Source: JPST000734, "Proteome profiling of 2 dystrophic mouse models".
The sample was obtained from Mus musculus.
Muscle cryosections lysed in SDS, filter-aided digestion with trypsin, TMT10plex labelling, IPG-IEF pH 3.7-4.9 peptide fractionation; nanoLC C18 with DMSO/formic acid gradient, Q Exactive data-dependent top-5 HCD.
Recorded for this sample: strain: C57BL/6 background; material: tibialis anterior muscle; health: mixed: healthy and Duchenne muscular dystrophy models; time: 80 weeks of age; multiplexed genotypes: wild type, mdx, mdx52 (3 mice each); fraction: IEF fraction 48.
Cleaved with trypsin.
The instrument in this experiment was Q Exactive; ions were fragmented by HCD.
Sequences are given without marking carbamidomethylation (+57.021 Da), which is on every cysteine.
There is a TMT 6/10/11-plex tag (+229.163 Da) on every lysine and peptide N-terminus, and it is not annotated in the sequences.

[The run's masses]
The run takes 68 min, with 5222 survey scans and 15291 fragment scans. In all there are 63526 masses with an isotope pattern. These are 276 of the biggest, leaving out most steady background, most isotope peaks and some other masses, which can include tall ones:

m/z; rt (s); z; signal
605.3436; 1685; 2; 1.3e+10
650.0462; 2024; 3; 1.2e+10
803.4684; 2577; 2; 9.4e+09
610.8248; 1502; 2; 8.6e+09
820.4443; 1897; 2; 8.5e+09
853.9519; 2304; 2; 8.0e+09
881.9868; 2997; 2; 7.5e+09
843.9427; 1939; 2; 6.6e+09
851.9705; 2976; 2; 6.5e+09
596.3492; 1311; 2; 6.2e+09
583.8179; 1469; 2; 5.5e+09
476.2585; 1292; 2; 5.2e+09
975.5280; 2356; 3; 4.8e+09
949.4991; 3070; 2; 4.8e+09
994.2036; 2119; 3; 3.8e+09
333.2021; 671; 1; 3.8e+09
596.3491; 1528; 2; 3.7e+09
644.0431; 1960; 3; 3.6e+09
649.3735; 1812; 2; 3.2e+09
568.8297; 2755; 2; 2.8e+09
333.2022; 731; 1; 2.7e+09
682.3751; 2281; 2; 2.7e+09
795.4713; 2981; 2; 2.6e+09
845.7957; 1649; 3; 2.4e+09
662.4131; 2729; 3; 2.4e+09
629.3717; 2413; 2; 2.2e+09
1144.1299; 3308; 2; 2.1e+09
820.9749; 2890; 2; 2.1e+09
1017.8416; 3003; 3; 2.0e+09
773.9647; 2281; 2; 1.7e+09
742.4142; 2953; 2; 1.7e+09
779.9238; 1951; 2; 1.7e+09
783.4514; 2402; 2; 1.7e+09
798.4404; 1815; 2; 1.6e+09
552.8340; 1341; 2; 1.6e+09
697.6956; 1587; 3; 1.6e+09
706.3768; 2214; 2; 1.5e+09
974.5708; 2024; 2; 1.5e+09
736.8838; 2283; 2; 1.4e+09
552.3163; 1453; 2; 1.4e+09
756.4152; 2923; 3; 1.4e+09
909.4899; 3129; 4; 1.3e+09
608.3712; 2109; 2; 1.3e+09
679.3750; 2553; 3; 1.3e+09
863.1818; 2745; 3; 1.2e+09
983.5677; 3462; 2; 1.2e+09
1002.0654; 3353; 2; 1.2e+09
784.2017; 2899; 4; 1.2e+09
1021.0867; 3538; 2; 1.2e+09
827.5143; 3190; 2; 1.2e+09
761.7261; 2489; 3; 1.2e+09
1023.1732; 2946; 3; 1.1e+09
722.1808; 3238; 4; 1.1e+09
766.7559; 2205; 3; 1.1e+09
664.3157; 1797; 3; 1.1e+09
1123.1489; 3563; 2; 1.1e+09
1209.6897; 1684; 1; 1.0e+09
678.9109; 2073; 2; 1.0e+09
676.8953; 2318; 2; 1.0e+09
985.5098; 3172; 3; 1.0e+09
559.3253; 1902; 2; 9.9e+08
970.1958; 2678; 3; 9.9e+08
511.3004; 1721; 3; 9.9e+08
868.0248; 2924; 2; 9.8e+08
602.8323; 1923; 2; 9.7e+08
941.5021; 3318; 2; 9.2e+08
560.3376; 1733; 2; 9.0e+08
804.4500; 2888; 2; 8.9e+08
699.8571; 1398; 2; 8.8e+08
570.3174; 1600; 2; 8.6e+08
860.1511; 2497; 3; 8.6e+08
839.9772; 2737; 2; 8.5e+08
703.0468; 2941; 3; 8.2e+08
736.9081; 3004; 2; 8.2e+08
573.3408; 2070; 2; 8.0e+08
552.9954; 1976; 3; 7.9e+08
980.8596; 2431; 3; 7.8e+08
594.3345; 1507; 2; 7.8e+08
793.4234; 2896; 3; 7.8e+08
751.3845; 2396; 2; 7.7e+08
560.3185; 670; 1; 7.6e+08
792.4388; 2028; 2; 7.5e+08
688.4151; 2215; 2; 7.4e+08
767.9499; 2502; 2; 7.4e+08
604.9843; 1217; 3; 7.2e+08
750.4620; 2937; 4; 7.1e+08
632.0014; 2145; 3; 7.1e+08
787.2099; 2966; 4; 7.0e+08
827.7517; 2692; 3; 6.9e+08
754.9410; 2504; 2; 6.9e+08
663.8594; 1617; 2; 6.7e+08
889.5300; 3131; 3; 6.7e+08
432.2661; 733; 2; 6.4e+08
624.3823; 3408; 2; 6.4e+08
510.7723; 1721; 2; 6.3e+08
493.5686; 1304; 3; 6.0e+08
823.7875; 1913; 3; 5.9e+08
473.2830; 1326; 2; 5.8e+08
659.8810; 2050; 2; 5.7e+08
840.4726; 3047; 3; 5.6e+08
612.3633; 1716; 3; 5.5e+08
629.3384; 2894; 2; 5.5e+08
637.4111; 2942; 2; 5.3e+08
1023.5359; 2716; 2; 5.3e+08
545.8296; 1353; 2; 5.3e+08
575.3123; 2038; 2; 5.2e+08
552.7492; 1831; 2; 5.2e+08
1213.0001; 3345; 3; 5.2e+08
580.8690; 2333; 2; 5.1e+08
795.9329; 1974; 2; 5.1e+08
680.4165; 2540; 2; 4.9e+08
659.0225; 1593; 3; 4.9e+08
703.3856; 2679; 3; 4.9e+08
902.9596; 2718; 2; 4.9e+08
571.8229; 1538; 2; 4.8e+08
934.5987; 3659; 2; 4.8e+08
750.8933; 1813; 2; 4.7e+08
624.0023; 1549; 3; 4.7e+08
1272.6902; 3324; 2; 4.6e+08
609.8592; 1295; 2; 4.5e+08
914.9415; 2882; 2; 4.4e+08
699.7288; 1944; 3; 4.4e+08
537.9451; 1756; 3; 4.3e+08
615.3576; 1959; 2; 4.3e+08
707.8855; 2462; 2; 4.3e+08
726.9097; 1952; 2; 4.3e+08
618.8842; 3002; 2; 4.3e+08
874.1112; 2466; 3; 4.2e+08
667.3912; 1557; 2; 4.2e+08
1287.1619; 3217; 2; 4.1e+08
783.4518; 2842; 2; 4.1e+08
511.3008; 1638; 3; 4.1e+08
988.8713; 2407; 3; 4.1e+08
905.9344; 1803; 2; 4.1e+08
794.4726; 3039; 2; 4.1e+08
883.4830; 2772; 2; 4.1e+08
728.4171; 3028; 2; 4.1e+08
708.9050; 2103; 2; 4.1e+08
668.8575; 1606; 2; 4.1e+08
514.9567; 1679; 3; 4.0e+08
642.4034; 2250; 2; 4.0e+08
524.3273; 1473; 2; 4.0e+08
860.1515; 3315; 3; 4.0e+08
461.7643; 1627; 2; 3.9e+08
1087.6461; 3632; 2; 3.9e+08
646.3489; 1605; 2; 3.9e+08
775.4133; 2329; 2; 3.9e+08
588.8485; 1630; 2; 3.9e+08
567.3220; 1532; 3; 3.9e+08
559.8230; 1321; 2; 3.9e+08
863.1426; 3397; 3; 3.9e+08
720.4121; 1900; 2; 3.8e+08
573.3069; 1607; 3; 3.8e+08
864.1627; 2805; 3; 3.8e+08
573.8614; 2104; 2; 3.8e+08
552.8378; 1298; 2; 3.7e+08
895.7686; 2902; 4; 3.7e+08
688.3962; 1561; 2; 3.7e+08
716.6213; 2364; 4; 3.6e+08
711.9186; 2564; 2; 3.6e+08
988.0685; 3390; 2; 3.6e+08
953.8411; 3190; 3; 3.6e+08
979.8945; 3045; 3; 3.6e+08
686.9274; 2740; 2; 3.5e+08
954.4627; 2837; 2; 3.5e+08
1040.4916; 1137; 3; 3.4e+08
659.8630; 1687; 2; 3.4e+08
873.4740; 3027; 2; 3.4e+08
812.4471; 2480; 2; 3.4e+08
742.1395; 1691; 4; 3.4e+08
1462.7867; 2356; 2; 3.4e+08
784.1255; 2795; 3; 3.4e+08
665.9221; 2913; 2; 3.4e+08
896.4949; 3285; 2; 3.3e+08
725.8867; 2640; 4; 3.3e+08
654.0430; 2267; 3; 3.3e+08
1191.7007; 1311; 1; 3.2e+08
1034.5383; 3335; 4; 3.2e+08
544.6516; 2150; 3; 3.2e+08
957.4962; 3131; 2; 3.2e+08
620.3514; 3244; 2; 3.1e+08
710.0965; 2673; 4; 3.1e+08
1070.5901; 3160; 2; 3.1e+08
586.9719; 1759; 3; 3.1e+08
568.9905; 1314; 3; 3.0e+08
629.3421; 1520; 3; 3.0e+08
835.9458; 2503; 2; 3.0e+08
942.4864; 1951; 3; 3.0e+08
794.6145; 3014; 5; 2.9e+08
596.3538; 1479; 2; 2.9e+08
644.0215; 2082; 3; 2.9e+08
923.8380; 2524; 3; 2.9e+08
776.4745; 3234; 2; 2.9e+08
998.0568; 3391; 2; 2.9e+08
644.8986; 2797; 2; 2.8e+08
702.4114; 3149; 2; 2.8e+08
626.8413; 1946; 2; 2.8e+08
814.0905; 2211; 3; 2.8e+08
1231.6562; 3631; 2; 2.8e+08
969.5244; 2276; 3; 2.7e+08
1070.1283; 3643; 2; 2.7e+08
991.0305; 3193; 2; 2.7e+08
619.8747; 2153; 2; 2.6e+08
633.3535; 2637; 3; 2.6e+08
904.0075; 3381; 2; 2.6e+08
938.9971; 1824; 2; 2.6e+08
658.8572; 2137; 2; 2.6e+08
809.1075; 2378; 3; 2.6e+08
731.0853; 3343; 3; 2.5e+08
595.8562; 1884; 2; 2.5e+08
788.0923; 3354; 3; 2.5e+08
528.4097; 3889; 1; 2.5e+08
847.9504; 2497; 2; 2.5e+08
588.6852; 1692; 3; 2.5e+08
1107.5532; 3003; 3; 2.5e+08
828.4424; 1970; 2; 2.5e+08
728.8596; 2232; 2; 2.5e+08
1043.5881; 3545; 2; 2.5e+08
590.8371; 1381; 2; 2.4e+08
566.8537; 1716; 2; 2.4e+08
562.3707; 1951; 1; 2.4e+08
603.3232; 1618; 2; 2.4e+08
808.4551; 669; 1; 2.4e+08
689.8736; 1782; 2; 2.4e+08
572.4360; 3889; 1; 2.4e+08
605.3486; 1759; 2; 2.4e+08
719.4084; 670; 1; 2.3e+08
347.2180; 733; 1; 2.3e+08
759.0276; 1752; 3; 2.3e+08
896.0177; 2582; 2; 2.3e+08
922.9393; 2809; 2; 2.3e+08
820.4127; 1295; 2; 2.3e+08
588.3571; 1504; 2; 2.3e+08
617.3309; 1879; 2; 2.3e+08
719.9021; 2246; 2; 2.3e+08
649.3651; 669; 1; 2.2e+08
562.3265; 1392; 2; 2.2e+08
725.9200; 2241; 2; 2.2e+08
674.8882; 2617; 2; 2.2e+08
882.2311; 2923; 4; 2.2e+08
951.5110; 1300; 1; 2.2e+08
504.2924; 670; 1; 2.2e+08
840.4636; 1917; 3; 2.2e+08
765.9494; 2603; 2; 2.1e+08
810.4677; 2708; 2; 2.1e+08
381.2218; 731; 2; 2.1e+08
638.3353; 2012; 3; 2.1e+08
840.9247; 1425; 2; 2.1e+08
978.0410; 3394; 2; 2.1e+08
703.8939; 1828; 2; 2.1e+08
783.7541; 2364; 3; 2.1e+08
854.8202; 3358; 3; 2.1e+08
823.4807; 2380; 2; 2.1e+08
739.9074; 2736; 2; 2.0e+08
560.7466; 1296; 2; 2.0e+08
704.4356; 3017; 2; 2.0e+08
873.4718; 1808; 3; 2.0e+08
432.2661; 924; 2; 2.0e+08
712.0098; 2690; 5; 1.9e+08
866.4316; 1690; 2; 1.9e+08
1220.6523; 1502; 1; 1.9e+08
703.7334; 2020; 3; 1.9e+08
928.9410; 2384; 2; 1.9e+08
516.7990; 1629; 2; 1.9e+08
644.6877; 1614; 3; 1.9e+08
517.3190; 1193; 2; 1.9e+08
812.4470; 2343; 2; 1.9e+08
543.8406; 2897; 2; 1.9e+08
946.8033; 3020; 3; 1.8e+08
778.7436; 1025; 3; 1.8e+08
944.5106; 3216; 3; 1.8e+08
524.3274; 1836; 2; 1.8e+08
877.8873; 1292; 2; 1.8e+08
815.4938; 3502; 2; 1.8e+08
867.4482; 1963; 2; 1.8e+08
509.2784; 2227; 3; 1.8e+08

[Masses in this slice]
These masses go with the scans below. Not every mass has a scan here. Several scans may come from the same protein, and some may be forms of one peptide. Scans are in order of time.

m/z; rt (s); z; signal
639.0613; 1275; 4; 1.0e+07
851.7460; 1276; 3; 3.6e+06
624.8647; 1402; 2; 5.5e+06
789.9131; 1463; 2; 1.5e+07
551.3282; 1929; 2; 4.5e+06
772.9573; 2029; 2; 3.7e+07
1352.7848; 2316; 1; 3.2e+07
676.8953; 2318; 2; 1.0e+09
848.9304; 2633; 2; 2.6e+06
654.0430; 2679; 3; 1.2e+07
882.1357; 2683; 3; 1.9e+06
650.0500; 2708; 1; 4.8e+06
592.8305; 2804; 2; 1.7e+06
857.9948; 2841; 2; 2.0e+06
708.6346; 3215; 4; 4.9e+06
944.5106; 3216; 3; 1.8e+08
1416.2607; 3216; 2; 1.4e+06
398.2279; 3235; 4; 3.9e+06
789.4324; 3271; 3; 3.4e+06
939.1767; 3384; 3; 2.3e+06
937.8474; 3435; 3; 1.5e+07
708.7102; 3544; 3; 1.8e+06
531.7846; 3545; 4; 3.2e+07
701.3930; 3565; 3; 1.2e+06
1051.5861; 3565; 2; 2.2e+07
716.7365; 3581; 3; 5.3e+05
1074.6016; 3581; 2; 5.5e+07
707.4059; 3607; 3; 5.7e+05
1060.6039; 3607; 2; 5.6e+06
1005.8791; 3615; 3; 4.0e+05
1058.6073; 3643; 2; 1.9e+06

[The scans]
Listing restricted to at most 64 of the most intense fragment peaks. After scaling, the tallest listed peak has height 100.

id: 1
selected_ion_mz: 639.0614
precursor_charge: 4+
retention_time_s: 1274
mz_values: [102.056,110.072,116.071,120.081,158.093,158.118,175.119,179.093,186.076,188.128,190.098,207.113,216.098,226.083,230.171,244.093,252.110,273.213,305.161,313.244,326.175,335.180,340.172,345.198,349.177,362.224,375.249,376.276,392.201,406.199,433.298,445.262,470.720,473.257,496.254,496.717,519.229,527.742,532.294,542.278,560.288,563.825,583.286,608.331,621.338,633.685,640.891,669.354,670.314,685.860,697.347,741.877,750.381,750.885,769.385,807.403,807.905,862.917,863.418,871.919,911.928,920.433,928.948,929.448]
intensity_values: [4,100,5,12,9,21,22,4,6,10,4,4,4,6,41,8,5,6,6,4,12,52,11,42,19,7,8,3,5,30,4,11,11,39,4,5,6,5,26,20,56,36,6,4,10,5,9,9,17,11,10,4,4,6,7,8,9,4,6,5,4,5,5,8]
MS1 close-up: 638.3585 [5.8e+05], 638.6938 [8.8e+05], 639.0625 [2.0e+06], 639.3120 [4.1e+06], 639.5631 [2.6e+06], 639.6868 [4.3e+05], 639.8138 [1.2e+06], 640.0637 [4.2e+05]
Fragment matches: y1 +R (175.119), y4 +SSF (496.254), y5 +S (583.286), y6 +S (670.314), y7 +V (769.385), y8^2 +K (563.825), y9^2 +D (621.338), y10^2 +E (685.860), y11^2 +E (750.381), y12^2 +N (807.403), y13^2 +E (871.919), y14^2 +N (928.948), b1 +D (345.198), b2 +Q (473.257), b3 +S (560.288), b4 +H (697.347), b4^2 (349.177), b5^2 +N (406.199), b6^2 +E (470.720), b7^2 +N (527.742), y1-17 (158.093), y2-17 (305.161), y13-18^2 (862.917), y13-17^2 (863.418), y14-17^2 (920.433), b3-18 (542.278), b4-18^2 (340.172), b7-17^2 (519.229), a2 (445.262), a3 (532.294), a4 (669.354), internal QS (216.098), internal NE-18 (226.083), internal NE (244.093), internal HN (252.110), immonium E (102.056), immonium H (110.072), immonium F (120.081), tag ion (230.171), y11^2 13C (750.885), y12^2 13C (807.905), y14^2 13C (929.448)
Top hit: DQSHNENEEDKVSSSSFR (99%)

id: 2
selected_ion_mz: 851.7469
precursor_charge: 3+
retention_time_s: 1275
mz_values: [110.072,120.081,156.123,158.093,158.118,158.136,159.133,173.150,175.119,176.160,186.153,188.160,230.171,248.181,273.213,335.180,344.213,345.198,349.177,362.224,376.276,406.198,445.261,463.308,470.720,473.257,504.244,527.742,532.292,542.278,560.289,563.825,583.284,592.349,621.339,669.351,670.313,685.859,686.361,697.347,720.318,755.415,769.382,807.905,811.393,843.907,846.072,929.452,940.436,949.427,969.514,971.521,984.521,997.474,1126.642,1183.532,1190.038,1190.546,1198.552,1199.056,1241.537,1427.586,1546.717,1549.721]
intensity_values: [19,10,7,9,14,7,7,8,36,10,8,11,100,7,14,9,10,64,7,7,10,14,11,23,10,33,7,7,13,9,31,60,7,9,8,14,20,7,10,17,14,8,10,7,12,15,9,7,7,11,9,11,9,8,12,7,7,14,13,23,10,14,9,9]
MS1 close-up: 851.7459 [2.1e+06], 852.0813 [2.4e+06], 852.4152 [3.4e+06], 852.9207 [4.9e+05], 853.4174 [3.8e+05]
The same neutral mass as scan 1, at another charge and at about the same time. Shared peaks include scan 1's b7^2, y1, y5, y6, y7, y8^2, y9^2 and y10^2.
Fragment matches: y1 +R (175.119), y5 (583.284), y6 +S (670.313), y7 +V (769.382), y8 +K (1126.642), y8^2 (563.825), y9^2 +D (621.339), y10^2 +E (685.859), y15^2 (997.474), b1 +D (345.198), b2 +Q (473.257), b3 +S (560.289), b4 +H (697.347), b4^2 (349.177), b5 +N (811.393), b5^2 (406.198), b6 +E (940.436), b6^2 (470.720), b7^2 +N (527.742), b10 +EED (1427.586), y1-17 (158.093), b3-18 (542.278), a2 (445.261), a3 (532.292), a4 (669.351), prec-17^3 (846.072), immonium H (110.072), immonium F (120.081), tag ion (230.171), y10^2 13C (686.361)
Top hit: DQSHNENEEDKVSSSSFR (99%)
Apparently also in the isolation window: NCSETQYESK (2+, m/z 852.42): y1 (376.276), y2 (463.308), b2 (504.244), y3 (592.349), b4 (720.318), y4 (755.415), b6 (949.427), y6 (984.521), b8 (1241.537)

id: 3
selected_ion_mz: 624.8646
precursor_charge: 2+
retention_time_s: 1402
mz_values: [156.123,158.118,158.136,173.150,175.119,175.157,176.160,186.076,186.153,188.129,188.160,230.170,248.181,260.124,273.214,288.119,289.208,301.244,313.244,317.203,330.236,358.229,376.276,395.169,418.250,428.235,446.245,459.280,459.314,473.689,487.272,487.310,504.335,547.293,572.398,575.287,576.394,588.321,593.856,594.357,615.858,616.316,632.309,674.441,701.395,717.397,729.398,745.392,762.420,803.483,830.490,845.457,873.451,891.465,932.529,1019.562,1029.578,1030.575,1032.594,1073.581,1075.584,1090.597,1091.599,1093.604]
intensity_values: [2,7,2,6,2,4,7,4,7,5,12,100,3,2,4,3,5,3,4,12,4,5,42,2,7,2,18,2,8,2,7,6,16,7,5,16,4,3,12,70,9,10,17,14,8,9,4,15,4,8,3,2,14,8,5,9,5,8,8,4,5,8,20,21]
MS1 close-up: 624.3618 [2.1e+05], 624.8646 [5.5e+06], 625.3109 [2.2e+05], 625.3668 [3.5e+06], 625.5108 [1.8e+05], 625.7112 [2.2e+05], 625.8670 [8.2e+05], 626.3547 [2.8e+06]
Fragment matches: y1 +K (376.276), y2 +Q (504.335), y4 +GL (674.441), y5 +E (803.483), y6 +E (932.529), b1 +S (317.203), b2 +E (446.245), b3 +E (575.287), b4 +G (632.309), b5 +L (745.392), b6 +Q (873.451), y2-17 (487.310), b2-18 (428.235), a1 (289.208), a2 (418.250), a3 (547.293), a5 (717.397), a6 (845.457), prec-18^2 (615.858), tag ion (230.170)
Top hit: SEEGLQK (99%)

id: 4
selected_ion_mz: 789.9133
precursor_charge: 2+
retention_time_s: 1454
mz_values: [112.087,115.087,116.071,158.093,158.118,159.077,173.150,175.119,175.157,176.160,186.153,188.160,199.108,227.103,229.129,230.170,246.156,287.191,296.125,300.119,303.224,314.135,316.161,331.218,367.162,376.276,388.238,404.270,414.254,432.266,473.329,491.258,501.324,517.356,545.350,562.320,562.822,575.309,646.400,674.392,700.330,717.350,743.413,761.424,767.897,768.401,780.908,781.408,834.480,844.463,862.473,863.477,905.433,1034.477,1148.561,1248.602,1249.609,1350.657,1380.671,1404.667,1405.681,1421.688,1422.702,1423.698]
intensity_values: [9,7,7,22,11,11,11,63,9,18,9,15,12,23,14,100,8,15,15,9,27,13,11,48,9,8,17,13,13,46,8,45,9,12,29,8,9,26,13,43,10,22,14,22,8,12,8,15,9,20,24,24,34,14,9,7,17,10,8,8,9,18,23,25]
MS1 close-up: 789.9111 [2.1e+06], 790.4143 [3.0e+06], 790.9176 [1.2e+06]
Fragment matches: y1 +R (175.119), y2 +A (246.156), y5 +SAS (491.258), y7 +PE (717.350), y9 +ST (905.433), y10 +E (1034.477), y12 +TL (1248.602), b1 +T (331.218), b2 +T (432.266), b3 +L (545.350), b4 +E (674.392), b5 +S (761.424), b6 +T (862.473), y1-17 (158.093), y2-17 (229.129), y3-17 (316.161), y7-17 (700.330), b2-18 (414.254), b5-18 (743.413), b6-18 (844.463), a1 (303.224), a2 (404.270), a3 (517.356), a4 (646.400), a6 (834.480), prec-18^2 (780.908), internal SA (159.077), internal TP (199.108), internal PE (227.103), internal PES-18 (296.125), internal PES (314.135), immonium R-17 (112.087), tag ion (230.170), prec-18^2 13C (781.408), b6 13C (863.477)
Top hit: TTLESTPESASAR (99%)

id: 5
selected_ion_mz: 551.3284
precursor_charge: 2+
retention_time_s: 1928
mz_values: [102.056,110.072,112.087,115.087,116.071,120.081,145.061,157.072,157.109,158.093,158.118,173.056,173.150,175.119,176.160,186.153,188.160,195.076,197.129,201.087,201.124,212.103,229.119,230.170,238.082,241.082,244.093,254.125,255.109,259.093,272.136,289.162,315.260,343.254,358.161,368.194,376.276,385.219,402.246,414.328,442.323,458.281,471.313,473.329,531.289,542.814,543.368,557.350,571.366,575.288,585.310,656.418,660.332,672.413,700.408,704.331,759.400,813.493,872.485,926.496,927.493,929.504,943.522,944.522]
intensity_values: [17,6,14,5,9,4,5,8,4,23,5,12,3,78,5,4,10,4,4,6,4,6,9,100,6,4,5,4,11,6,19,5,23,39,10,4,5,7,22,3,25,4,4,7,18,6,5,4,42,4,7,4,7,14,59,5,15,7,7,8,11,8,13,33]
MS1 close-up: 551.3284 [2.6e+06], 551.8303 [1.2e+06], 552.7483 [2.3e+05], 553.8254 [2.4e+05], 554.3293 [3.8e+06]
Fragment matches: y1 +R (175.119), y2 +N (289.162), y3 +I (402.246), y4 +E (531.289), y5 +E (660.332), y6 +V (759.400), b1 +I (343.254), b2 +V (442.323), b3 +E (571.366), b4 +E (700.408), b5 +I (813.493), y1-18 (157.109), y1-17 (158.093), y2-17 (272.136), y3-17 (385.219), a1 (315.260), a2 (414.328), a3 (543.368), a4 (672.413), prec-17^2 (542.814), internal VE-28 (201.124), internal VE (229.119), internal EE-18 (241.082), internal EE (259.093), internal VEE (358.161), immonium E (102.056), immonium R-17 (112.087), tag ion (230.170)
Top hit: IVEEINR (50%); LVEEINR (50%)

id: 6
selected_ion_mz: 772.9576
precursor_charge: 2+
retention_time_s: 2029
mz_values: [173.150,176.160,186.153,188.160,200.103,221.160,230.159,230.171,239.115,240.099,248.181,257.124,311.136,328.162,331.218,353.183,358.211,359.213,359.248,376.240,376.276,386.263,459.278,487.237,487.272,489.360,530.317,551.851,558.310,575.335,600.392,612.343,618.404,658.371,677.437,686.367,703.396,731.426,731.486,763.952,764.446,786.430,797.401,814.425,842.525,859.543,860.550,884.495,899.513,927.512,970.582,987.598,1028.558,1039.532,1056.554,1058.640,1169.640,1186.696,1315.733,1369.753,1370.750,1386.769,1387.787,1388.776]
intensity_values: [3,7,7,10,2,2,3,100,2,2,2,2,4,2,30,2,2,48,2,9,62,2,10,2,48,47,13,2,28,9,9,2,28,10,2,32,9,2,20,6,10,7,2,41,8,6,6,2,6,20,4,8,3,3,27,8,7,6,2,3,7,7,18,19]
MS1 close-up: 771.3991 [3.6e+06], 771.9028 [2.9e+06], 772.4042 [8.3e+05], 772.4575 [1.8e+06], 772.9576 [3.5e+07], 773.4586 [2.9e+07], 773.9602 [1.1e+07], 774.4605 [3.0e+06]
Fragment matches: y1 +K (376.276), y2 +L (489.360), y3 +E (618.404), y4 +I (731.486), y5 +Q (859.543), y6 +Q (987.598), y7 +A (1058.640), y8 +Q (1186.696), b1 +E (359.213), b2 +Q (487.272), b3 +A (558.310), b4 +Q (686.367), b5 +Q (814.425), b6 +I (927.512), b7 +E (1056.554), b8 +L (1169.640), y1-17 (359.248), y3-18 (600.392), y5-17 (842.525), y6-17 (970.582), b5-17 (797.401), b7-17 (1039.532), a1 (331.218), a2 (459.278), a3 (530.317), a4 (658.371), a5 (786.430), a6 (899.513), a7 (1028.558), prec-18^2 (763.952), prec-17^2 (764.446), internal QA (200.103), internal QQ (257.124), internal QAQ (328.162), tag ion (230.171), y5 13C (860.550)
Top hit: EQAQQIELK (99%)

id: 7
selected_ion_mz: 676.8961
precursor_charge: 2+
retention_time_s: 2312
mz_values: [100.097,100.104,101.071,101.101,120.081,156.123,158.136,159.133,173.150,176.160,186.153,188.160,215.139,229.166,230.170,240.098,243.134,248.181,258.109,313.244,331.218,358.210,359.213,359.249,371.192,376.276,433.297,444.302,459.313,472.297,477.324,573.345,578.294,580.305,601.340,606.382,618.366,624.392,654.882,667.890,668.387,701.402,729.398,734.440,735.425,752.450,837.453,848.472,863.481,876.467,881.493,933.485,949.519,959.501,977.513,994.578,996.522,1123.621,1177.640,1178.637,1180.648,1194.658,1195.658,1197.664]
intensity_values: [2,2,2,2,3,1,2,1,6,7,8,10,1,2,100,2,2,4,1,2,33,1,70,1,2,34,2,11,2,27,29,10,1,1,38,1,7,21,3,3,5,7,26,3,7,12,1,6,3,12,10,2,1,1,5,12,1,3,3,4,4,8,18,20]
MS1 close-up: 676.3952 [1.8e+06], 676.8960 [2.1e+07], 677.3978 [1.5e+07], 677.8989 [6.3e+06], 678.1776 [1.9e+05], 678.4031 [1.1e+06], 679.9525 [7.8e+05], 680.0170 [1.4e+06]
Fragment matches: y1 +K (376.276), y2 +T (477.324), y3 +F (624.392), y4 +Q (752.450), y5 +E (881.493), y6 +L (994.578), b1 +E (359.213), b2 +L (472.297), b3 +E (601.340), b4 +Q (729.398), b5 +F (876.467), b6 +T (977.513), y1-17 (359.249), y2-18 (459.313), y3-18 (606.382), y4-18 (734.440), y4-17 (735.425), y5-18 (863.481), b6-18 (959.501), a1 (331.218), a2 (444.302), a3 (573.345), a4 (701.402), a5 (848.472), a6 (949.519), prec-18^2 (667.890), prec-17^2 (668.387), internal LE-28 (215.139), internal EQ-18 (240.098), internal LE (243.134), internal EQ (258.109), internal LEQ (371.192), immonium Q (101.071), immonium F (120.081), tag ion (230.170)
Top hit: ELEQFTK (99%)

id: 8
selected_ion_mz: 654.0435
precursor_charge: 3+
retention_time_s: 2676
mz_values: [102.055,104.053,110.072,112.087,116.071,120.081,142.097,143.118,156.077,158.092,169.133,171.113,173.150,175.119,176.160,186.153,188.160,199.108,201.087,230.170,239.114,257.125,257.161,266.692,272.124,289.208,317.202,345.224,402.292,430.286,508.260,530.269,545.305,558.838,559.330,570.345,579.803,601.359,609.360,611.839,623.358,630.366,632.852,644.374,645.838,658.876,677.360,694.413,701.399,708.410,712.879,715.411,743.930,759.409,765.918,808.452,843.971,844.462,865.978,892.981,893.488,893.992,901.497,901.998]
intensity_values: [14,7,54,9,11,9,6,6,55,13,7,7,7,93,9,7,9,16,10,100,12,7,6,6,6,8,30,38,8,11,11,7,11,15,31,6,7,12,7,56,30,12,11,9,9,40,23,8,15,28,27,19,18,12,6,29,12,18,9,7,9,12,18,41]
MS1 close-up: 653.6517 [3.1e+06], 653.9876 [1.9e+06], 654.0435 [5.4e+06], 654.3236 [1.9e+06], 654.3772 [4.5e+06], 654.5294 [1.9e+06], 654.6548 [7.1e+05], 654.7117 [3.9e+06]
Fragment matches: y1 +R (175.119), y3 +AV (345.224), y5 +AE (545.305), y6 +V (644.374), y7 +A (715.411), y9^2 +KE (601.359), y11^2 +AE (701.399), y12^2 +E (765.918), b1 +S (317.202), b2 +L (430.286), b3 +E (559.330), b4 +A (630.366), b5 +E (759.409), b6^2 +K (558.838), b7^2 +E (623.358), b8^2 +A (658.876), b9^2 +V (708.410), b10^2 +A (743.930), b11^2 +E (808.452), b12^2 +A (843.971), y1-17 (158.092), y2-17 (257.161), a1 (289.208), a2 (402.292), internal AV-28 (143.118), internal AV (171.113), internal EA (201.087), internal AEA (272.124), immonium E (102.055), immonium R-17 (112.087), tag ion (230.170)
Top hit: SLEAEKEAVAEAVR (99%)

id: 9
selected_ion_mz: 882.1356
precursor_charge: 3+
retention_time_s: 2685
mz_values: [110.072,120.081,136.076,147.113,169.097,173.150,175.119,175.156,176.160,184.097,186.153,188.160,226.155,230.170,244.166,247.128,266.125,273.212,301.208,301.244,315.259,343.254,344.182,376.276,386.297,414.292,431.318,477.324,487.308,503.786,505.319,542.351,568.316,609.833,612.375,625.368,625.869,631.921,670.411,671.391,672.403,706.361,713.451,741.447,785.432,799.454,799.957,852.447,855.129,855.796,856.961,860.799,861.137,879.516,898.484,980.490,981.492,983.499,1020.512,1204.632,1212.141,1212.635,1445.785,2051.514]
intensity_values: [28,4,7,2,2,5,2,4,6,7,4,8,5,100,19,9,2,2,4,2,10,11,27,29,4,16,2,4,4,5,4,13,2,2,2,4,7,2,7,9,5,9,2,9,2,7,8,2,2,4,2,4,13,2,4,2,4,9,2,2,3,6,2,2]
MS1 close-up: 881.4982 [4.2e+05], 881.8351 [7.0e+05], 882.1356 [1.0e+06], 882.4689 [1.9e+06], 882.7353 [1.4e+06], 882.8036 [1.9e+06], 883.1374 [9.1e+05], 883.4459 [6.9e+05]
Fragment matches: y1 +K (376.276), y2 +E (505.319), y5 +EQW(+31.99) (980.490), y8^2 +LFK (799.454), y9^2 +D (856.961), b1 +L (343.254), b2 +A (414.292), b3 +Q (542.351), b4 +E (671.391), b5 +N (785.432), y2-18 (487.308), y3-17 (706.361), b7-64 (983.499), a1 (315.259), a2 (386.297), prec-64^3 (860.799), immonium F (120.081), tag ion (230.170), y8^2 13C (799.957)
Top hit: LAQENM(+15.99)DLFKEQW(+31.99)EK (90%)

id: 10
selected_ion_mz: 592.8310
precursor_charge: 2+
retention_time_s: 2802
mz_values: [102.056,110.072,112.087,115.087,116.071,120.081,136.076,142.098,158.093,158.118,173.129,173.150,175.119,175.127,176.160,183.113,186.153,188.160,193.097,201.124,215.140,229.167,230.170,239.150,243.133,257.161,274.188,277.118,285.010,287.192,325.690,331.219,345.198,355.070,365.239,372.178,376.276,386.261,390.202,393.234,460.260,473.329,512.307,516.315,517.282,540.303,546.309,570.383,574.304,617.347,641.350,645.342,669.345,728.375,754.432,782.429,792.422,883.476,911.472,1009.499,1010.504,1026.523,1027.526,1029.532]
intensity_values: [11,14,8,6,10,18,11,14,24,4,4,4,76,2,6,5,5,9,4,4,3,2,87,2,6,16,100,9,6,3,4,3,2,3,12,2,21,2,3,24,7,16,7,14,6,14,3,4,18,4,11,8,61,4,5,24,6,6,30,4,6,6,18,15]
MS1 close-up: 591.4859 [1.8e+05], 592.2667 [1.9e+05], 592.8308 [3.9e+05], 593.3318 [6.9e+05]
Fragment matches: y1 +R (175.119), y2 +V (274.188), y4 +LE (516.315), y6 +FE (792.422), b1 +Y (393.234), b2 +F (540.303), b3 +E (669.345), b4 +L (782.429), b5 +E (911.472), y1-17 (158.093), y2-17 (257.161), a1 (365.239), a2 (512.307), a3 (641.350), a4 (754.432), a5 (883.476), internal EL-28 (215.140), internal EL (243.133), internal FE (277.118), internal ELE (372.178), internal FEL (390.202), immonium E (102.056), immonium R-17 (112.087), immonium F (120.081), immonium Y (136.076), tag ion (230.170)
Top hit: YFELEVR (99%)

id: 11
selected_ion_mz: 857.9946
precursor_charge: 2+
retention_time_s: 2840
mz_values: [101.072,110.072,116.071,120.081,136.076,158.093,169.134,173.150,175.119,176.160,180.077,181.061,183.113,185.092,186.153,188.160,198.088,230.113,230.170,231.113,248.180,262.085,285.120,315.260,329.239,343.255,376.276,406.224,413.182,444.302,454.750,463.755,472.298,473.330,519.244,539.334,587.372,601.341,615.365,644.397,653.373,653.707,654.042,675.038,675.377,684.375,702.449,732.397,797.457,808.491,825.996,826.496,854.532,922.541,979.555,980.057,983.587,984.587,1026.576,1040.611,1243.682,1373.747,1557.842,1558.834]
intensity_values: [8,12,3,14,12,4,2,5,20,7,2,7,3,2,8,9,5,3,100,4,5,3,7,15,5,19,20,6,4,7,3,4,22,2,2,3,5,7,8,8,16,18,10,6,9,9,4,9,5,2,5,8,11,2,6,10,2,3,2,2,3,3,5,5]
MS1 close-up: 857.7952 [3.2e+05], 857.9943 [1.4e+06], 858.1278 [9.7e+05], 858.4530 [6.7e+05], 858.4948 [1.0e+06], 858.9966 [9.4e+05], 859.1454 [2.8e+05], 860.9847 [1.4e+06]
Fragment matches: y1 +K (376.276), y3 +PN (587.372), y4 +G (644.397), y6 +PL (854.532), b1 +I (343.255), b2 +E (472.298), b3 +E (601.341), b4-64 (684.375), b5-64 (797.457), a1 (315.260), a2 (444.302), prec-64^2 (825.996), tag ion (230.170), prec-64^2 13C (826.496)
Top hit: IEEM(+15.99)LPLGPNK (99%)

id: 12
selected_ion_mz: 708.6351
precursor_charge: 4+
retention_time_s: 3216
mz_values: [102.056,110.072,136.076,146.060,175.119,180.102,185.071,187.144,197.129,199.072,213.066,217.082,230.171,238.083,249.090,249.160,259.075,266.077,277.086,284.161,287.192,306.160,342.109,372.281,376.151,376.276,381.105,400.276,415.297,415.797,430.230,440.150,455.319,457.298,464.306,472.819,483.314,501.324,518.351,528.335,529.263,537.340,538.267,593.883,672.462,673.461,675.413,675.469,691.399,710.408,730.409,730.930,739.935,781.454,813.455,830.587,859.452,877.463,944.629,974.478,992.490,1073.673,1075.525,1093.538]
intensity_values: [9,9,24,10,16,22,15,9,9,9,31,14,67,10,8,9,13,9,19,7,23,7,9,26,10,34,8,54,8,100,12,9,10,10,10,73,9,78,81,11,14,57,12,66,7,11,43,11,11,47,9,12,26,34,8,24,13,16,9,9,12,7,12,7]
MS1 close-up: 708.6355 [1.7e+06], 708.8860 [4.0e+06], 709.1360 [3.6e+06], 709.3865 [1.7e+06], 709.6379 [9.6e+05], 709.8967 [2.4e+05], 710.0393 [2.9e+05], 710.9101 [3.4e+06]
Fragment matches: y1 +K (376.276), y3 +PK (830.587), y3^2 (415.797), y4 +N (944.629), y4^2 (472.819), y5 +E (1073.673), y5^2 (537.340), y6^2 +L (593.883), y7^2 +Y (675.413), y8^2 +E (739.935), y9^2 +M(+15.99) (813.455), b1 +G (287.192), b2 +I (400.276), b3 +T (501.324), b4 +W(+3.99) (691.399), b6 +GE (877.463), b7 +D (992.490), b8 +T (1093.538), y4-17^2 (464.306), y5-18^2 (528.335), y8-18^2 (730.930), y9-64^2 (781.454), b3-18 (483.314), b5-18 (730.409), b6-18 (859.452), b7-18 (974.478), b8-18 (1075.525), a2 (372.281), internal DT-18 (199.072), internal DT (217.082), internal M(+15.99)E-28 (249.090), internal M(+15.99)E-18 (259.075), internal M(+15.99)E (277.086), internal M(+15.99)EY (440.150), internal PK (455.319), immonium E (102.056), immonium Y (136.076), tag ion (230.171)
Top hit: GITW(+3.99)GEDTLM(+15.99)EYLENPKK (90%)

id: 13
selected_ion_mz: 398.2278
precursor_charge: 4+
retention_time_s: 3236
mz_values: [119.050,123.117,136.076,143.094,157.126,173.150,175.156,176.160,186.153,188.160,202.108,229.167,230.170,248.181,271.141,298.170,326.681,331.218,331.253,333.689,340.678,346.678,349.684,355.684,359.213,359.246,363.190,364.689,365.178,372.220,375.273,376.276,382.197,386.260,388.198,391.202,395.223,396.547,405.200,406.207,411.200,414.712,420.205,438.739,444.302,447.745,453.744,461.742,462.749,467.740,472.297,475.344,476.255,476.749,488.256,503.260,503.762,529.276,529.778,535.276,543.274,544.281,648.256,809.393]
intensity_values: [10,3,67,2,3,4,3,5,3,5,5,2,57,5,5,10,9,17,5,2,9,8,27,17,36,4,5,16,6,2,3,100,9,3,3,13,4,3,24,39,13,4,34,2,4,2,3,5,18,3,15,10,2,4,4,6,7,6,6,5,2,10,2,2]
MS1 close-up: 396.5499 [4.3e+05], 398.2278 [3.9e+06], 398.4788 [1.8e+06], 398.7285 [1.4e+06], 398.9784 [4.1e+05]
Fragment matches: y1 +K (376.276), y2 +V (475.344), y6^2 (503.260), b1 +E (359.213), b2 +L (472.297), y1-17 (359.246), a1 (331.218), a2 (444.302), immonium Y (136.076), tag ion (230.170), y6^2 13C (503.762)
Top hit: ELLSELYVK and a calcium ion in place of two protons (+37.947 Da), position not fixed by the fragments (90%)

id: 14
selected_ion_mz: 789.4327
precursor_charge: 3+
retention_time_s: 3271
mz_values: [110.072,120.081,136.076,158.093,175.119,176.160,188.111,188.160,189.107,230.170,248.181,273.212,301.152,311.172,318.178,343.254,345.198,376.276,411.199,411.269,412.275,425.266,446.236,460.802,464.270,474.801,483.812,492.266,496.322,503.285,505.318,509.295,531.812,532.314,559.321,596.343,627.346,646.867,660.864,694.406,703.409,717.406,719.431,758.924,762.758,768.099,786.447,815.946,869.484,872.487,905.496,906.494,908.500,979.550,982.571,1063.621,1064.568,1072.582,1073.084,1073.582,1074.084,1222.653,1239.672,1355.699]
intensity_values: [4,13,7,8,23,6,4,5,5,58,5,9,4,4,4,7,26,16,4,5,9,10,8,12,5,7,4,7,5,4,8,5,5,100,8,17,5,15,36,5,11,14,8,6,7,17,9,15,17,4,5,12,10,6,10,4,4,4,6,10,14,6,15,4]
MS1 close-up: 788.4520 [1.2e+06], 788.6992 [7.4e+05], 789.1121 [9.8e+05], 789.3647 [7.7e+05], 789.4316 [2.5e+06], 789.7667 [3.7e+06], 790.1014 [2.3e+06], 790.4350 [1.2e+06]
Fragment matches: y1 +R (175.119), y2 +E(+14.02) (318.178), y3 +Q (446.236), y4 +I (559.321), y6 +NI (786.447), b1 +D (345.198), b2 +F (492.266), b3^2 +K (425.266), b4^2 +V (474.801), b5 +D (1063.621), b5^2 (532.314), b6^2 +Q (596.343), b7^2 +E (660.864), b8^2 +I (717.406), y1-17 (158.093), y2-17 (301.152), y7-64 (869.484), y8-64 (982.571), y10-64 (1239.672), a2 (464.270), prec-64^3 (768.099), internal FKVD (719.431), immonium F (120.081), tag ion (230.170)
Top hit: DFKVDQEIM(+15.99)NIIQE(+14.02)R (90%)

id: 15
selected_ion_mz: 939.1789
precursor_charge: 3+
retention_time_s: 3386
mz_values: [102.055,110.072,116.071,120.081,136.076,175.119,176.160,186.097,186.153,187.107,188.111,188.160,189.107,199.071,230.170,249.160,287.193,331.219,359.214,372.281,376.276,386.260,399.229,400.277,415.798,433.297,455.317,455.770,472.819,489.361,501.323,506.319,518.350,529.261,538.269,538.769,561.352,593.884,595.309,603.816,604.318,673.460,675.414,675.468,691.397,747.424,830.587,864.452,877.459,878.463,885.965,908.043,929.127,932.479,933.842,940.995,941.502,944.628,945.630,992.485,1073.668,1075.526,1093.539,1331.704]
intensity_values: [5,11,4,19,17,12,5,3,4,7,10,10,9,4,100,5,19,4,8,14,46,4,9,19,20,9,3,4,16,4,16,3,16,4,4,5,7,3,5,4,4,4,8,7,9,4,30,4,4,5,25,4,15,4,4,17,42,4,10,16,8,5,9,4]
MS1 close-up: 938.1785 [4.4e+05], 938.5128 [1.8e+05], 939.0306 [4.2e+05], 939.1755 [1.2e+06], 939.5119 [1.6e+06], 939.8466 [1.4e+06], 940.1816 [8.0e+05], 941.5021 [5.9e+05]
Relative to scan 12, this peptide measures about 16.00 Da lighter. Shared peaks include scan 12's y1, y3, y3^2, y4, y4^2, y5, y6^2 and y7^2.
Fragment matches: y1 +K (376.276), y3 +PK (830.587), y3^2 (415.798), y4 +N (944.628), y4^2 (472.819), y5 +E (1073.668), y6^2 +L (593.884), y7^2 +Y (675.414), b1 +G (287.193), b2 +I (400.277), b3 +T (501.323), b4 +W(+3.99) (691.397), b6 +GE (877.459), b7 +D (992.485), b8 +T (1093.539), b8-18 (1075.526), a2 (372.281), immonium E (102.055), immonium Y (136.076), tag ion (230.170), b6 13C (878.463)
Top hit: GITW(+3.99)GEDTLMEYLENPKK (90%)

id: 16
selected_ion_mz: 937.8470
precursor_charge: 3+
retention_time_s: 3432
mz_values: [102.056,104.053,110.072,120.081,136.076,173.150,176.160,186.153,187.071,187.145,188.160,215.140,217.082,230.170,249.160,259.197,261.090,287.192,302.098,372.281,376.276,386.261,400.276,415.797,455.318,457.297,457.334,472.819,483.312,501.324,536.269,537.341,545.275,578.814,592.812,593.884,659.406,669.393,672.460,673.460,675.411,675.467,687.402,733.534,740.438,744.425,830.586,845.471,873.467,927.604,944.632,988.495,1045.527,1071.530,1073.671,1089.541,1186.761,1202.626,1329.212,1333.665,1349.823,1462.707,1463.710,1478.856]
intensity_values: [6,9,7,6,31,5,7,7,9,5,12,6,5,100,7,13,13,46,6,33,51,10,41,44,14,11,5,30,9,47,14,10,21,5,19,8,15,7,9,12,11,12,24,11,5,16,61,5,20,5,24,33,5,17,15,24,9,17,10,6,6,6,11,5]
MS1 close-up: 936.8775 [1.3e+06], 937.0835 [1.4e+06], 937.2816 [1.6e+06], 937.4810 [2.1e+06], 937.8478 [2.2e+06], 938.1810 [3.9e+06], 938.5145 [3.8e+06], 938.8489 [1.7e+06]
Against scan 15, the neutral mass is about 4.00 Da lighter. Recurring here: scan 15's y1, y3, y3^2, y4, y4^2, y5, y6^2 and y7^2. Moved by the same mass: scan 15's b4 to 687.402, b6 to 873.467, b7 to 988.495, b8 to 1089.541.
Fragment matches: y1 +K (376.276), y2 +K (733.534), y3 +P (830.586), y3^2 (415.797), y4 +N (944.632), y4^2 (472.819), y5 +E (1073.671), y5^2 (537.341), y6 +L (1186.761), y6^2 (593.884), y7 +Y (1349.823), y7^2 (675.411), y8 +E (1478.856), b1 +G (287.192), b2 +I (400.276), b3 +T (501.324), b4 +W (687.402), b5 +G (744.425), b6 +E (873.467), b7 +D (988.495), b8 +T (1089.541), b9 +L (1202.626), b10 +M (1333.665), b11 +E (1462.707), y4-17 (927.604), b3-18 (483.312), b4-18 (669.393), b8-18 (1071.530), a1 (259.197), a2 (372.281), a4 (659.406), a6 (845.471), internal GE (187.071), internal IT-28 (187.145), internal IT (215.140), internal DT (217.082), internal ME (261.090), internal GED (302.098), internal PK (455.318), immonium E (102.056), immonium M (104.053), immonium Y (136.076), tag ion (230.170)
Top hit: GITWGEDTLMEYLENPKK (99%)

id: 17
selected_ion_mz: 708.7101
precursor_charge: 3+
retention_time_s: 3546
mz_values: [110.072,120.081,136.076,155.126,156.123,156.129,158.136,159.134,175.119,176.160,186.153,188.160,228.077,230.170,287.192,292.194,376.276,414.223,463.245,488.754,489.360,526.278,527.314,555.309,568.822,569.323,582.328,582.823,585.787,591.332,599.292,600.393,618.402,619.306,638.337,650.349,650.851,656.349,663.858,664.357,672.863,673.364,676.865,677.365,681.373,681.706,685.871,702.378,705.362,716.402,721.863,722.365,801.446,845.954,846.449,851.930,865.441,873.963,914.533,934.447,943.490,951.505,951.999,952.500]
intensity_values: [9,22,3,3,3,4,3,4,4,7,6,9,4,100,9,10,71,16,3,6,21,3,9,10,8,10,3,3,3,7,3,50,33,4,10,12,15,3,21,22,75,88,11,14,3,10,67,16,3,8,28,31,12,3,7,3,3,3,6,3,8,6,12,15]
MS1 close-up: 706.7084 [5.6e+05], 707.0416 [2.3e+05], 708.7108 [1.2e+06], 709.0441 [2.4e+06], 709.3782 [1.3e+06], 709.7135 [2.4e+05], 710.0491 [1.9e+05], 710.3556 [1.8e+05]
Fragment matches: y1 +K (376.276), y2 +I (489.360), y3 +E(+37.95) (656.349), y5 +YD (934.447), y13^2 (845.954), b1 +G (287.192), b5 (619.306), b7 +FV (865.441), y3-18 (638.337), b5-64 (555.309), b6-64 (702.378), b7-64 (801.446), b8-64 (914.533), immonium F (120.081), immonium Y (136.076), tag ion (230.170)
Top hit: GM(+15.99)GGAFVLVLYDEIK and a calcium ion in place of two protons (+37.947 Da), position not fixed by the fragments (90%)

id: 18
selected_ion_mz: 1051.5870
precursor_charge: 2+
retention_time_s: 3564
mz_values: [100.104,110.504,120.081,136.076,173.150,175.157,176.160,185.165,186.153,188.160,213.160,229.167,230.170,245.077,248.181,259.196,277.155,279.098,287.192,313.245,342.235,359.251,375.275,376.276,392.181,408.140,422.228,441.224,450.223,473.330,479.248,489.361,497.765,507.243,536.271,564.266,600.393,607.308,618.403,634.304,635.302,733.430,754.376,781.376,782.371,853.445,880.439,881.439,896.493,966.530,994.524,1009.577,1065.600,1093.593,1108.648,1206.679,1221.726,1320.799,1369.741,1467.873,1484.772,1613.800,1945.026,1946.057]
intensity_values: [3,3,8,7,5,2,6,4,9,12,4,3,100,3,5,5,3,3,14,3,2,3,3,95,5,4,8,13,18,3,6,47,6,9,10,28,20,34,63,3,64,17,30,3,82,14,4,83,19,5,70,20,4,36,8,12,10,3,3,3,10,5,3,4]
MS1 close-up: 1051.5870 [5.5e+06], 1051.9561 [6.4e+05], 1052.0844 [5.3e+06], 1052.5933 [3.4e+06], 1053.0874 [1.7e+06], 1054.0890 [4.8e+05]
Compared with scan 17, this peptide measures about 21.95 Da lighter. The peaks in common include scan 17's b1, y1 and y2.
Fragment matches: y1 +K (376.276), y2 +I (489.361), y3 +E (618.403), y4 +D (733.430), y5 +Y (896.493), y6 +L (1009.577), y7 +V (1108.648), y8 +L (1221.726), y9 +V (1320.799), y10 +F (1467.873), b1 +G (287.192), b2 +M(+31.99) (450.223), b3 +G (507.243), b4 +G (564.266), b5 +A (635.302), b6 +F (782.371), b7 +V (881.439), b8 +L (994.524), b9 +V (1093.593), b10 +L (1206.679), b11 +Y (1369.741), b12 +D (1484.772), b13 +E (1613.800), y1-17 (359.251), y3-18 (600.393), a1 (259.196), a2 (422.228), a3 (479.248), a4 (536.271), a5 (607.308), a6 (754.376), a7 (853.445), a8 (966.530), a9 (1065.600), internal VL-28 (185.165), internal VL (213.160), internal DE (245.077), internal LY (277.155), internal YD (279.098), internal LYD (392.181), internal YDE (408.140), immonium F (120.081), immonium Y (136.076), tag ion (230.170)
Top hit: GM(+31.99)GGAFVLVLYDEIK (90%)

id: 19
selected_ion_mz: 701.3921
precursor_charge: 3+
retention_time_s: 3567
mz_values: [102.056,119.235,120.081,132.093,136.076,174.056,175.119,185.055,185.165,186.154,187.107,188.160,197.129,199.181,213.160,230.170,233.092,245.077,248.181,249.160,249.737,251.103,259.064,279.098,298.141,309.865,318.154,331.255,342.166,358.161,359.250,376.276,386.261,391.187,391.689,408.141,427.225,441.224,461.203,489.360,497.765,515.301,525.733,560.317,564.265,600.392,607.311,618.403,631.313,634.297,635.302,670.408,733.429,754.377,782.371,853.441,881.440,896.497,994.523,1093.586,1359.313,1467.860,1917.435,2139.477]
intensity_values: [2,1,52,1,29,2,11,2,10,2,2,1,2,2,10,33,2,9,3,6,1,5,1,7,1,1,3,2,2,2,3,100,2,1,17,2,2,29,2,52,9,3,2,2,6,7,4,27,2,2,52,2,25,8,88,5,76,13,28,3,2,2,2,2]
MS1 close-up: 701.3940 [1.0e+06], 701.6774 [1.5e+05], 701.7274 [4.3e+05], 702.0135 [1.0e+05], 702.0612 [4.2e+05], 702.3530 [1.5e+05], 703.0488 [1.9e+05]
Same neutral mass as scan 18, at another charge and at about the same time. Recurring here: that scan's b8, b9, y1, y2, y3, y4, y5 and y10.
Fragment matches: y1 +K (376.276), y2 +I (489.360), y3 +E (618.403), y4 +D (733.429), y5 +Y (896.497), y10 (1467.860), b4 (564.265), b5 +A (635.302), b6 +F (782.371), b7 +V (881.440), b8 +L (994.523), b9 +V (1093.586), y1-17 (359.250), y3-18 (600.392), a5 (607.311), a6 (754.377), a7 (853.441), internal VL-28 (185.165), internal VL (213.160), internal DE (245.077), internal YD-28 (251.103), internal YD (279.098), internal DEI (358.161), internal YDE (408.141), immonium E (102.056), immonium F (120.081), immonium Y (136.076), tag ion (230.170)
Top hit: GM(+31.99)GGAFVLVLYDEIK (85%)

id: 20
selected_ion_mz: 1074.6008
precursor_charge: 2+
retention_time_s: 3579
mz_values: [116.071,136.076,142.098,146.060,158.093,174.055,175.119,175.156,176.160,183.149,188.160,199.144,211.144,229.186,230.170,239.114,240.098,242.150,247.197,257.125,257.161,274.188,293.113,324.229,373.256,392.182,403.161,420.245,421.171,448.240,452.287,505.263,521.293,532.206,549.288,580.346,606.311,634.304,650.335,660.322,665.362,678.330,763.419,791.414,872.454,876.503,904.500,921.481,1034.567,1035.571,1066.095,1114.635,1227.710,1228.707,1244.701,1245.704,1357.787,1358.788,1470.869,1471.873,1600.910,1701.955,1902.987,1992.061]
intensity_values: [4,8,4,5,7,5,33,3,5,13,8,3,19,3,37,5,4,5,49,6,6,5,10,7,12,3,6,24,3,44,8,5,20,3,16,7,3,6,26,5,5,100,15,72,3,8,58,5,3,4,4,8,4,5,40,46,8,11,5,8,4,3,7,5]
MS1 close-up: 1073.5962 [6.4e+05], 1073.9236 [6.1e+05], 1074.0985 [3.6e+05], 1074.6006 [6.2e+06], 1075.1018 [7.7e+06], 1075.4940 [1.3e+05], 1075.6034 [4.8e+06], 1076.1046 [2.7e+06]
Fragment matches: y1 +R (175.119), y2 +V (274.188), y3 +V (373.256), y5 +YE (665.362), y7 +QQ (921.481), y8 +I (1034.567), y10 +PL (1244.701), y11 +L (1357.787), y12 +L (1470.869), b1 +W(+31.99) (448.240), b2 +T (549.288), b3 +E (678.330), b4 +L (791.414), b5 +L (904.500), b7 +PL (1114.635), b8 +I (1227.710), y1-17 (158.093), y2-17 (257.161), b3-18 (660.322), a1 (420.245), a2 (521.293), a3 (650.335), a4 (763.419), a5 (876.503), prec-17^2 (1066.095), internal LP-28 (183.149), internal VV (199.144), internal LP (211.144), internal IQ (242.150), internal QQ (257.125), internal YE (293.113), internal LLP (324.229), internal YEV (392.182), internal QYE-18 (403.161), internal QYE (421.171), internal PLIQ (452.287), internal PLIQQ (580.346), immonium Y (136.076), tag ion (230.170), y8 13C (1035.571), b8 13C (1228.707), y10 13C (1245.704), y11 13C (1358.788), y12 13C (1471.873)
Top hit: W(+31.99)TELLPLIQQYEVVR (90%)

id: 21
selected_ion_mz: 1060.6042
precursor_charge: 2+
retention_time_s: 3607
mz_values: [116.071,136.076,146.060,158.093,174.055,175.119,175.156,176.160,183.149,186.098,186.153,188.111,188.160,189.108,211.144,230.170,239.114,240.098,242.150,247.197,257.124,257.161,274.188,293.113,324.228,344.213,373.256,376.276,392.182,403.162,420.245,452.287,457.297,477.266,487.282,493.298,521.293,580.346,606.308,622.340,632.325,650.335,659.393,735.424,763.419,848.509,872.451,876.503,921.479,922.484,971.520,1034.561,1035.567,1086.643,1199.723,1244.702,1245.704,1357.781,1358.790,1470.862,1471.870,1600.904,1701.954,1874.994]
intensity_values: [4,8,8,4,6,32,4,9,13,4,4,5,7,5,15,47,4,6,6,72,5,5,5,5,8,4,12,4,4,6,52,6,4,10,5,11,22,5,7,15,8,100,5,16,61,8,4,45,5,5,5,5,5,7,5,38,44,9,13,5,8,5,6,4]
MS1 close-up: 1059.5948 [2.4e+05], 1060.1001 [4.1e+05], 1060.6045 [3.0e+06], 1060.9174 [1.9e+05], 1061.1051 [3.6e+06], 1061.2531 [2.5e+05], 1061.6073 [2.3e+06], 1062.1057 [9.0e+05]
Against scan 20, this peptide measures about 27.99 Da lighter. The peaks in common include scan 20's y1, y2, y3, y7, y8, y10, y11 and y12. Shifted by that mass: scan 20's b1 to 420.245, b2 to 521.293, b3 to 650.335, b4 to 763.419, b5 to 876.503.
Fragment matches: y1 +R (175.119), y2 +V (274.188), y3 +V (373.256), y7 (921.479), y8 +I (1034.561), y10 +PL (1244.702), y11 +L (1357.781), y12 +L (1470.862), b1 +W(+3.99) (420.245), b2 +T (521.293), b3 +E (650.335), b4 +L (763.419), b5 +L (876.503), b7 +PL (1086.643), b8 +I (1199.723), y1-17 (158.093), y2-17 (257.161), b3-18 (632.325), b11-18 (1600.904), a2 (493.298), a3 (622.340), a4 (735.424), a5 (848.509), internal LP-28 (183.149), internal LP (211.144), internal IQ (242.150), internal QQ (257.124), internal YE (293.113), internal LLP (324.228), internal YEV (392.182), internal PLIQ (452.287), internal PLIQQ (580.346), immonium Y (136.076), tag ion (230.170), y7 13C (922.484), y8 13C (1035.567), y10 13C (1245.704), y11 13C (1358.790), y12 13C (1471.870)
Top hit: W(+3.99)TELLPLIQQYEVVR (90%)

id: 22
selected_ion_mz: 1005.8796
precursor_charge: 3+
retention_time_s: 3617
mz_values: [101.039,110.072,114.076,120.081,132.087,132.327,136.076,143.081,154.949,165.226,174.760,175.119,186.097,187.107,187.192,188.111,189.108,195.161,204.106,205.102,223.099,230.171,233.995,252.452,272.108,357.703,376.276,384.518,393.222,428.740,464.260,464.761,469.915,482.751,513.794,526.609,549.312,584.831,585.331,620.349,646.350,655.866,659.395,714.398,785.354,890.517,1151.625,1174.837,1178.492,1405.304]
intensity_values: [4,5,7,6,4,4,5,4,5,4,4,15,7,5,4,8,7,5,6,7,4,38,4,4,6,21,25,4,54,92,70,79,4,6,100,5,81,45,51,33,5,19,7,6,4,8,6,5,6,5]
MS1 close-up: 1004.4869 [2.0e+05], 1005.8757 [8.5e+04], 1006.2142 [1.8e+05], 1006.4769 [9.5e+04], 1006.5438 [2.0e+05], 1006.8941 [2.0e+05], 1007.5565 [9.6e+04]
Fragment matches: y1 +K (376.276), y7 (890.517), y24^2 (1151.625), b6 (714.398), immonium Y (136.076), tag ion (230.171)
Top hit: EAAAAAAAAVAAAAAAAAAAEPYPASGTTK (60%)

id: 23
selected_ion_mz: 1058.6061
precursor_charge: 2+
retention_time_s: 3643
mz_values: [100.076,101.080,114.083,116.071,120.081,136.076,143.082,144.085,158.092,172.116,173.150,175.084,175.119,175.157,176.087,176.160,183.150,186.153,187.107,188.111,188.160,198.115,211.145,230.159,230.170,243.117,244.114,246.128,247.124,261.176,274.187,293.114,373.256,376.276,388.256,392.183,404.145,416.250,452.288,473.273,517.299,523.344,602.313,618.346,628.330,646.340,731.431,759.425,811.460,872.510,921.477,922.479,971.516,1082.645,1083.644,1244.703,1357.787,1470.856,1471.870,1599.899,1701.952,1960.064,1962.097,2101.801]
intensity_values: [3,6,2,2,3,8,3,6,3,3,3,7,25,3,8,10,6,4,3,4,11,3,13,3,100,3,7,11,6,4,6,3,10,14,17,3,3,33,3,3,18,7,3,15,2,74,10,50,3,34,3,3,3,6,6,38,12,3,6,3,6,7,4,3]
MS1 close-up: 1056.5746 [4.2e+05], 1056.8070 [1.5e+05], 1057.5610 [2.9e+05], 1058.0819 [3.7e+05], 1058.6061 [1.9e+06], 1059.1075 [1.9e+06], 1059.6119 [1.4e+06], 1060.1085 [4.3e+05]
Relative to scan 21, this peptide measures about 4.00 Da lighter. Shared peaks include that scan's y1, y2, y3, y7, y10, y11 and y12. Moved by the same mass: scan 21's b1 to 416.250, b2 to 517.299, b3 to 646.340, b4 to 759.425, b5 to 872.510.
Fragment matches: y1 +R (175.119), y2 +V (274.187), y3 +V (373.256), y7 (921.477), y10 +PLI (1244.703), y11 +L (1357.787), y12 +L (1470.856), y13 +E (1599.899), b1 +W (416.250), b2 +T (517.299), b3 +E (646.340), b4 +L (759.425), b5 +L (872.510), b7 +PL (1082.645), y1-17 (158.092), b3-18 (628.330), a1 (388.256), a3 (618.346), a4 (731.431), internal LP-28 (183.150), internal LP (211.145), internal YE (293.114), internal YEV (392.183), internal PLIQ (452.288), immonium Y (136.076), tag ion (230.170), y7 13C (922.479), b7 13C (1083.644)
Top hit: WTELLPLIQQYEVVR (99%)

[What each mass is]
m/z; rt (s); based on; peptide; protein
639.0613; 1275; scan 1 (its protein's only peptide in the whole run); DQSHNENEEDKVSSSSFR; Coasy (rests on one peptide)
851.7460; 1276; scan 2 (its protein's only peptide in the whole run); DQSHNENEEDKVSSSSFR; Coasy (rests on one peptide)
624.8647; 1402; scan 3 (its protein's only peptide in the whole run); SEEGLQK; Hsd11b1 (rests on one peptide)
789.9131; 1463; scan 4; TTLESTPESASAR; Ppp1r3a
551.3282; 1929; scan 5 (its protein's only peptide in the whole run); IVEEINR (I or L uncertain); Fermt3 (or a close relative) (rests on one peptide)
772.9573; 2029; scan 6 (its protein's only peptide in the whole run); EQAQQIELK; Pitrm1 (rests on one peptide)
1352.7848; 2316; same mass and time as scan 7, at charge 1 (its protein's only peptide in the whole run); ELEQFTK; Ndufb10 (rests on one peptide)
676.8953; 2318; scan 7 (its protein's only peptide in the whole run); ELEQFTK; Ndufb10 (rests on one peptide)
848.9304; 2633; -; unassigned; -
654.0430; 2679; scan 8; SLEAEKEAVAEAVR; Sars2
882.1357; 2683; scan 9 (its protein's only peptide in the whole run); LAQENM(+15.99)DLFKEQW(+31.99)EK; Ctnna1 (rests on one peptide)
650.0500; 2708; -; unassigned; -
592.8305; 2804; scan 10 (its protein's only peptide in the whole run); YFELEVR; Scrib (rests on one peptide)
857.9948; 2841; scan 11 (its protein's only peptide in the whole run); IEEM(+15.99)LPLGPNK; Fam120b (rests on one peptide)
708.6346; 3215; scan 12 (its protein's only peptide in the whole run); GITW(+3.99)GEDTLM(+15.99)EYLENPKK; Cycs (rests on one peptide)
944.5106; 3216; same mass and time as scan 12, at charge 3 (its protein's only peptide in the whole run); GITW(+3.99)GEDTLM(+15.99)EYLENPKK; Cycs (rests on one peptide)
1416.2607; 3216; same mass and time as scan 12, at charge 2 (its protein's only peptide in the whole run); GITW(+3.99)GEDTLM(+15.99)EYLENPKK; Cycs (rests on one peptide)
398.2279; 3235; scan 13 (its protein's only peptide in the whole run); ELLSELYVK with a calcium ion in place of two protons (+37.947 Da) (unlocalised); Phka1 (rests on one peptide)
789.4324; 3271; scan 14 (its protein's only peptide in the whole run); DFKVDQEIM(+15.99)NIIQE(+14.02)R; Ndufb10 (rests on one peptide)
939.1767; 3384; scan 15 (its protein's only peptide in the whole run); GITW(+3.99)GEDTLMEYLENPKK; Cycs (rests on one peptide)
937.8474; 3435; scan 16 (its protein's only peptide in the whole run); GITWGEDTLMEYLENPKK; Cycs (rests on one peptide)
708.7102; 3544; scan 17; GM(+15.99)GGAFVLVLYDEIK, carrying a calcium ion in place of two protons (+37.947 Da) at an undetermined site; Slc25a4 (or a close relative)
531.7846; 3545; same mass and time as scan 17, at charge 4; GM(+15.99)GGAFVLVLYDEIK with a calcium ion in place of two protons (+37.947 Da) (unlocalised); Slc25a4 (or a close relative)
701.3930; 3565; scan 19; GM(+31.99)GGAFVLVLYDEIK; Slc25a4 (or a close relative)
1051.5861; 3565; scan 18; GM(+31.99)GGAFVLVLYDEIK; Slc25a4 (or a close relative)
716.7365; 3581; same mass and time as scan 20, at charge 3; W(+31.99)TELLPLIQQYEVVR; Rnh1
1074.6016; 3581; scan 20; W(+31.99)TELLPLIQQYEVVR; Rnh1
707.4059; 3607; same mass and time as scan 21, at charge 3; W(+3.99)TELLPLIQQYEVVR; Rnh1
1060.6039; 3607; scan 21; W(+3.99)TELLPLIQQYEVVR; Rnh1
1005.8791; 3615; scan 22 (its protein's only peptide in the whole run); EAAAAAAAAVAAAAAAAAAAEPYPASGTTK (uncertain); Alkbh5, if the peptide is right (rests on one peptide)
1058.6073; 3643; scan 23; WTELLPLIQQYEVVR; Rnh1

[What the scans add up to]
- Scans 7 and 14: 2 peptides of NADH dehydrogenase [ubiquinone] 1 beta subcomplex subunit 10 (Ndufb10, Q9DCS9). These scans cover residues 95-109 and 128-134 of its 176 residues.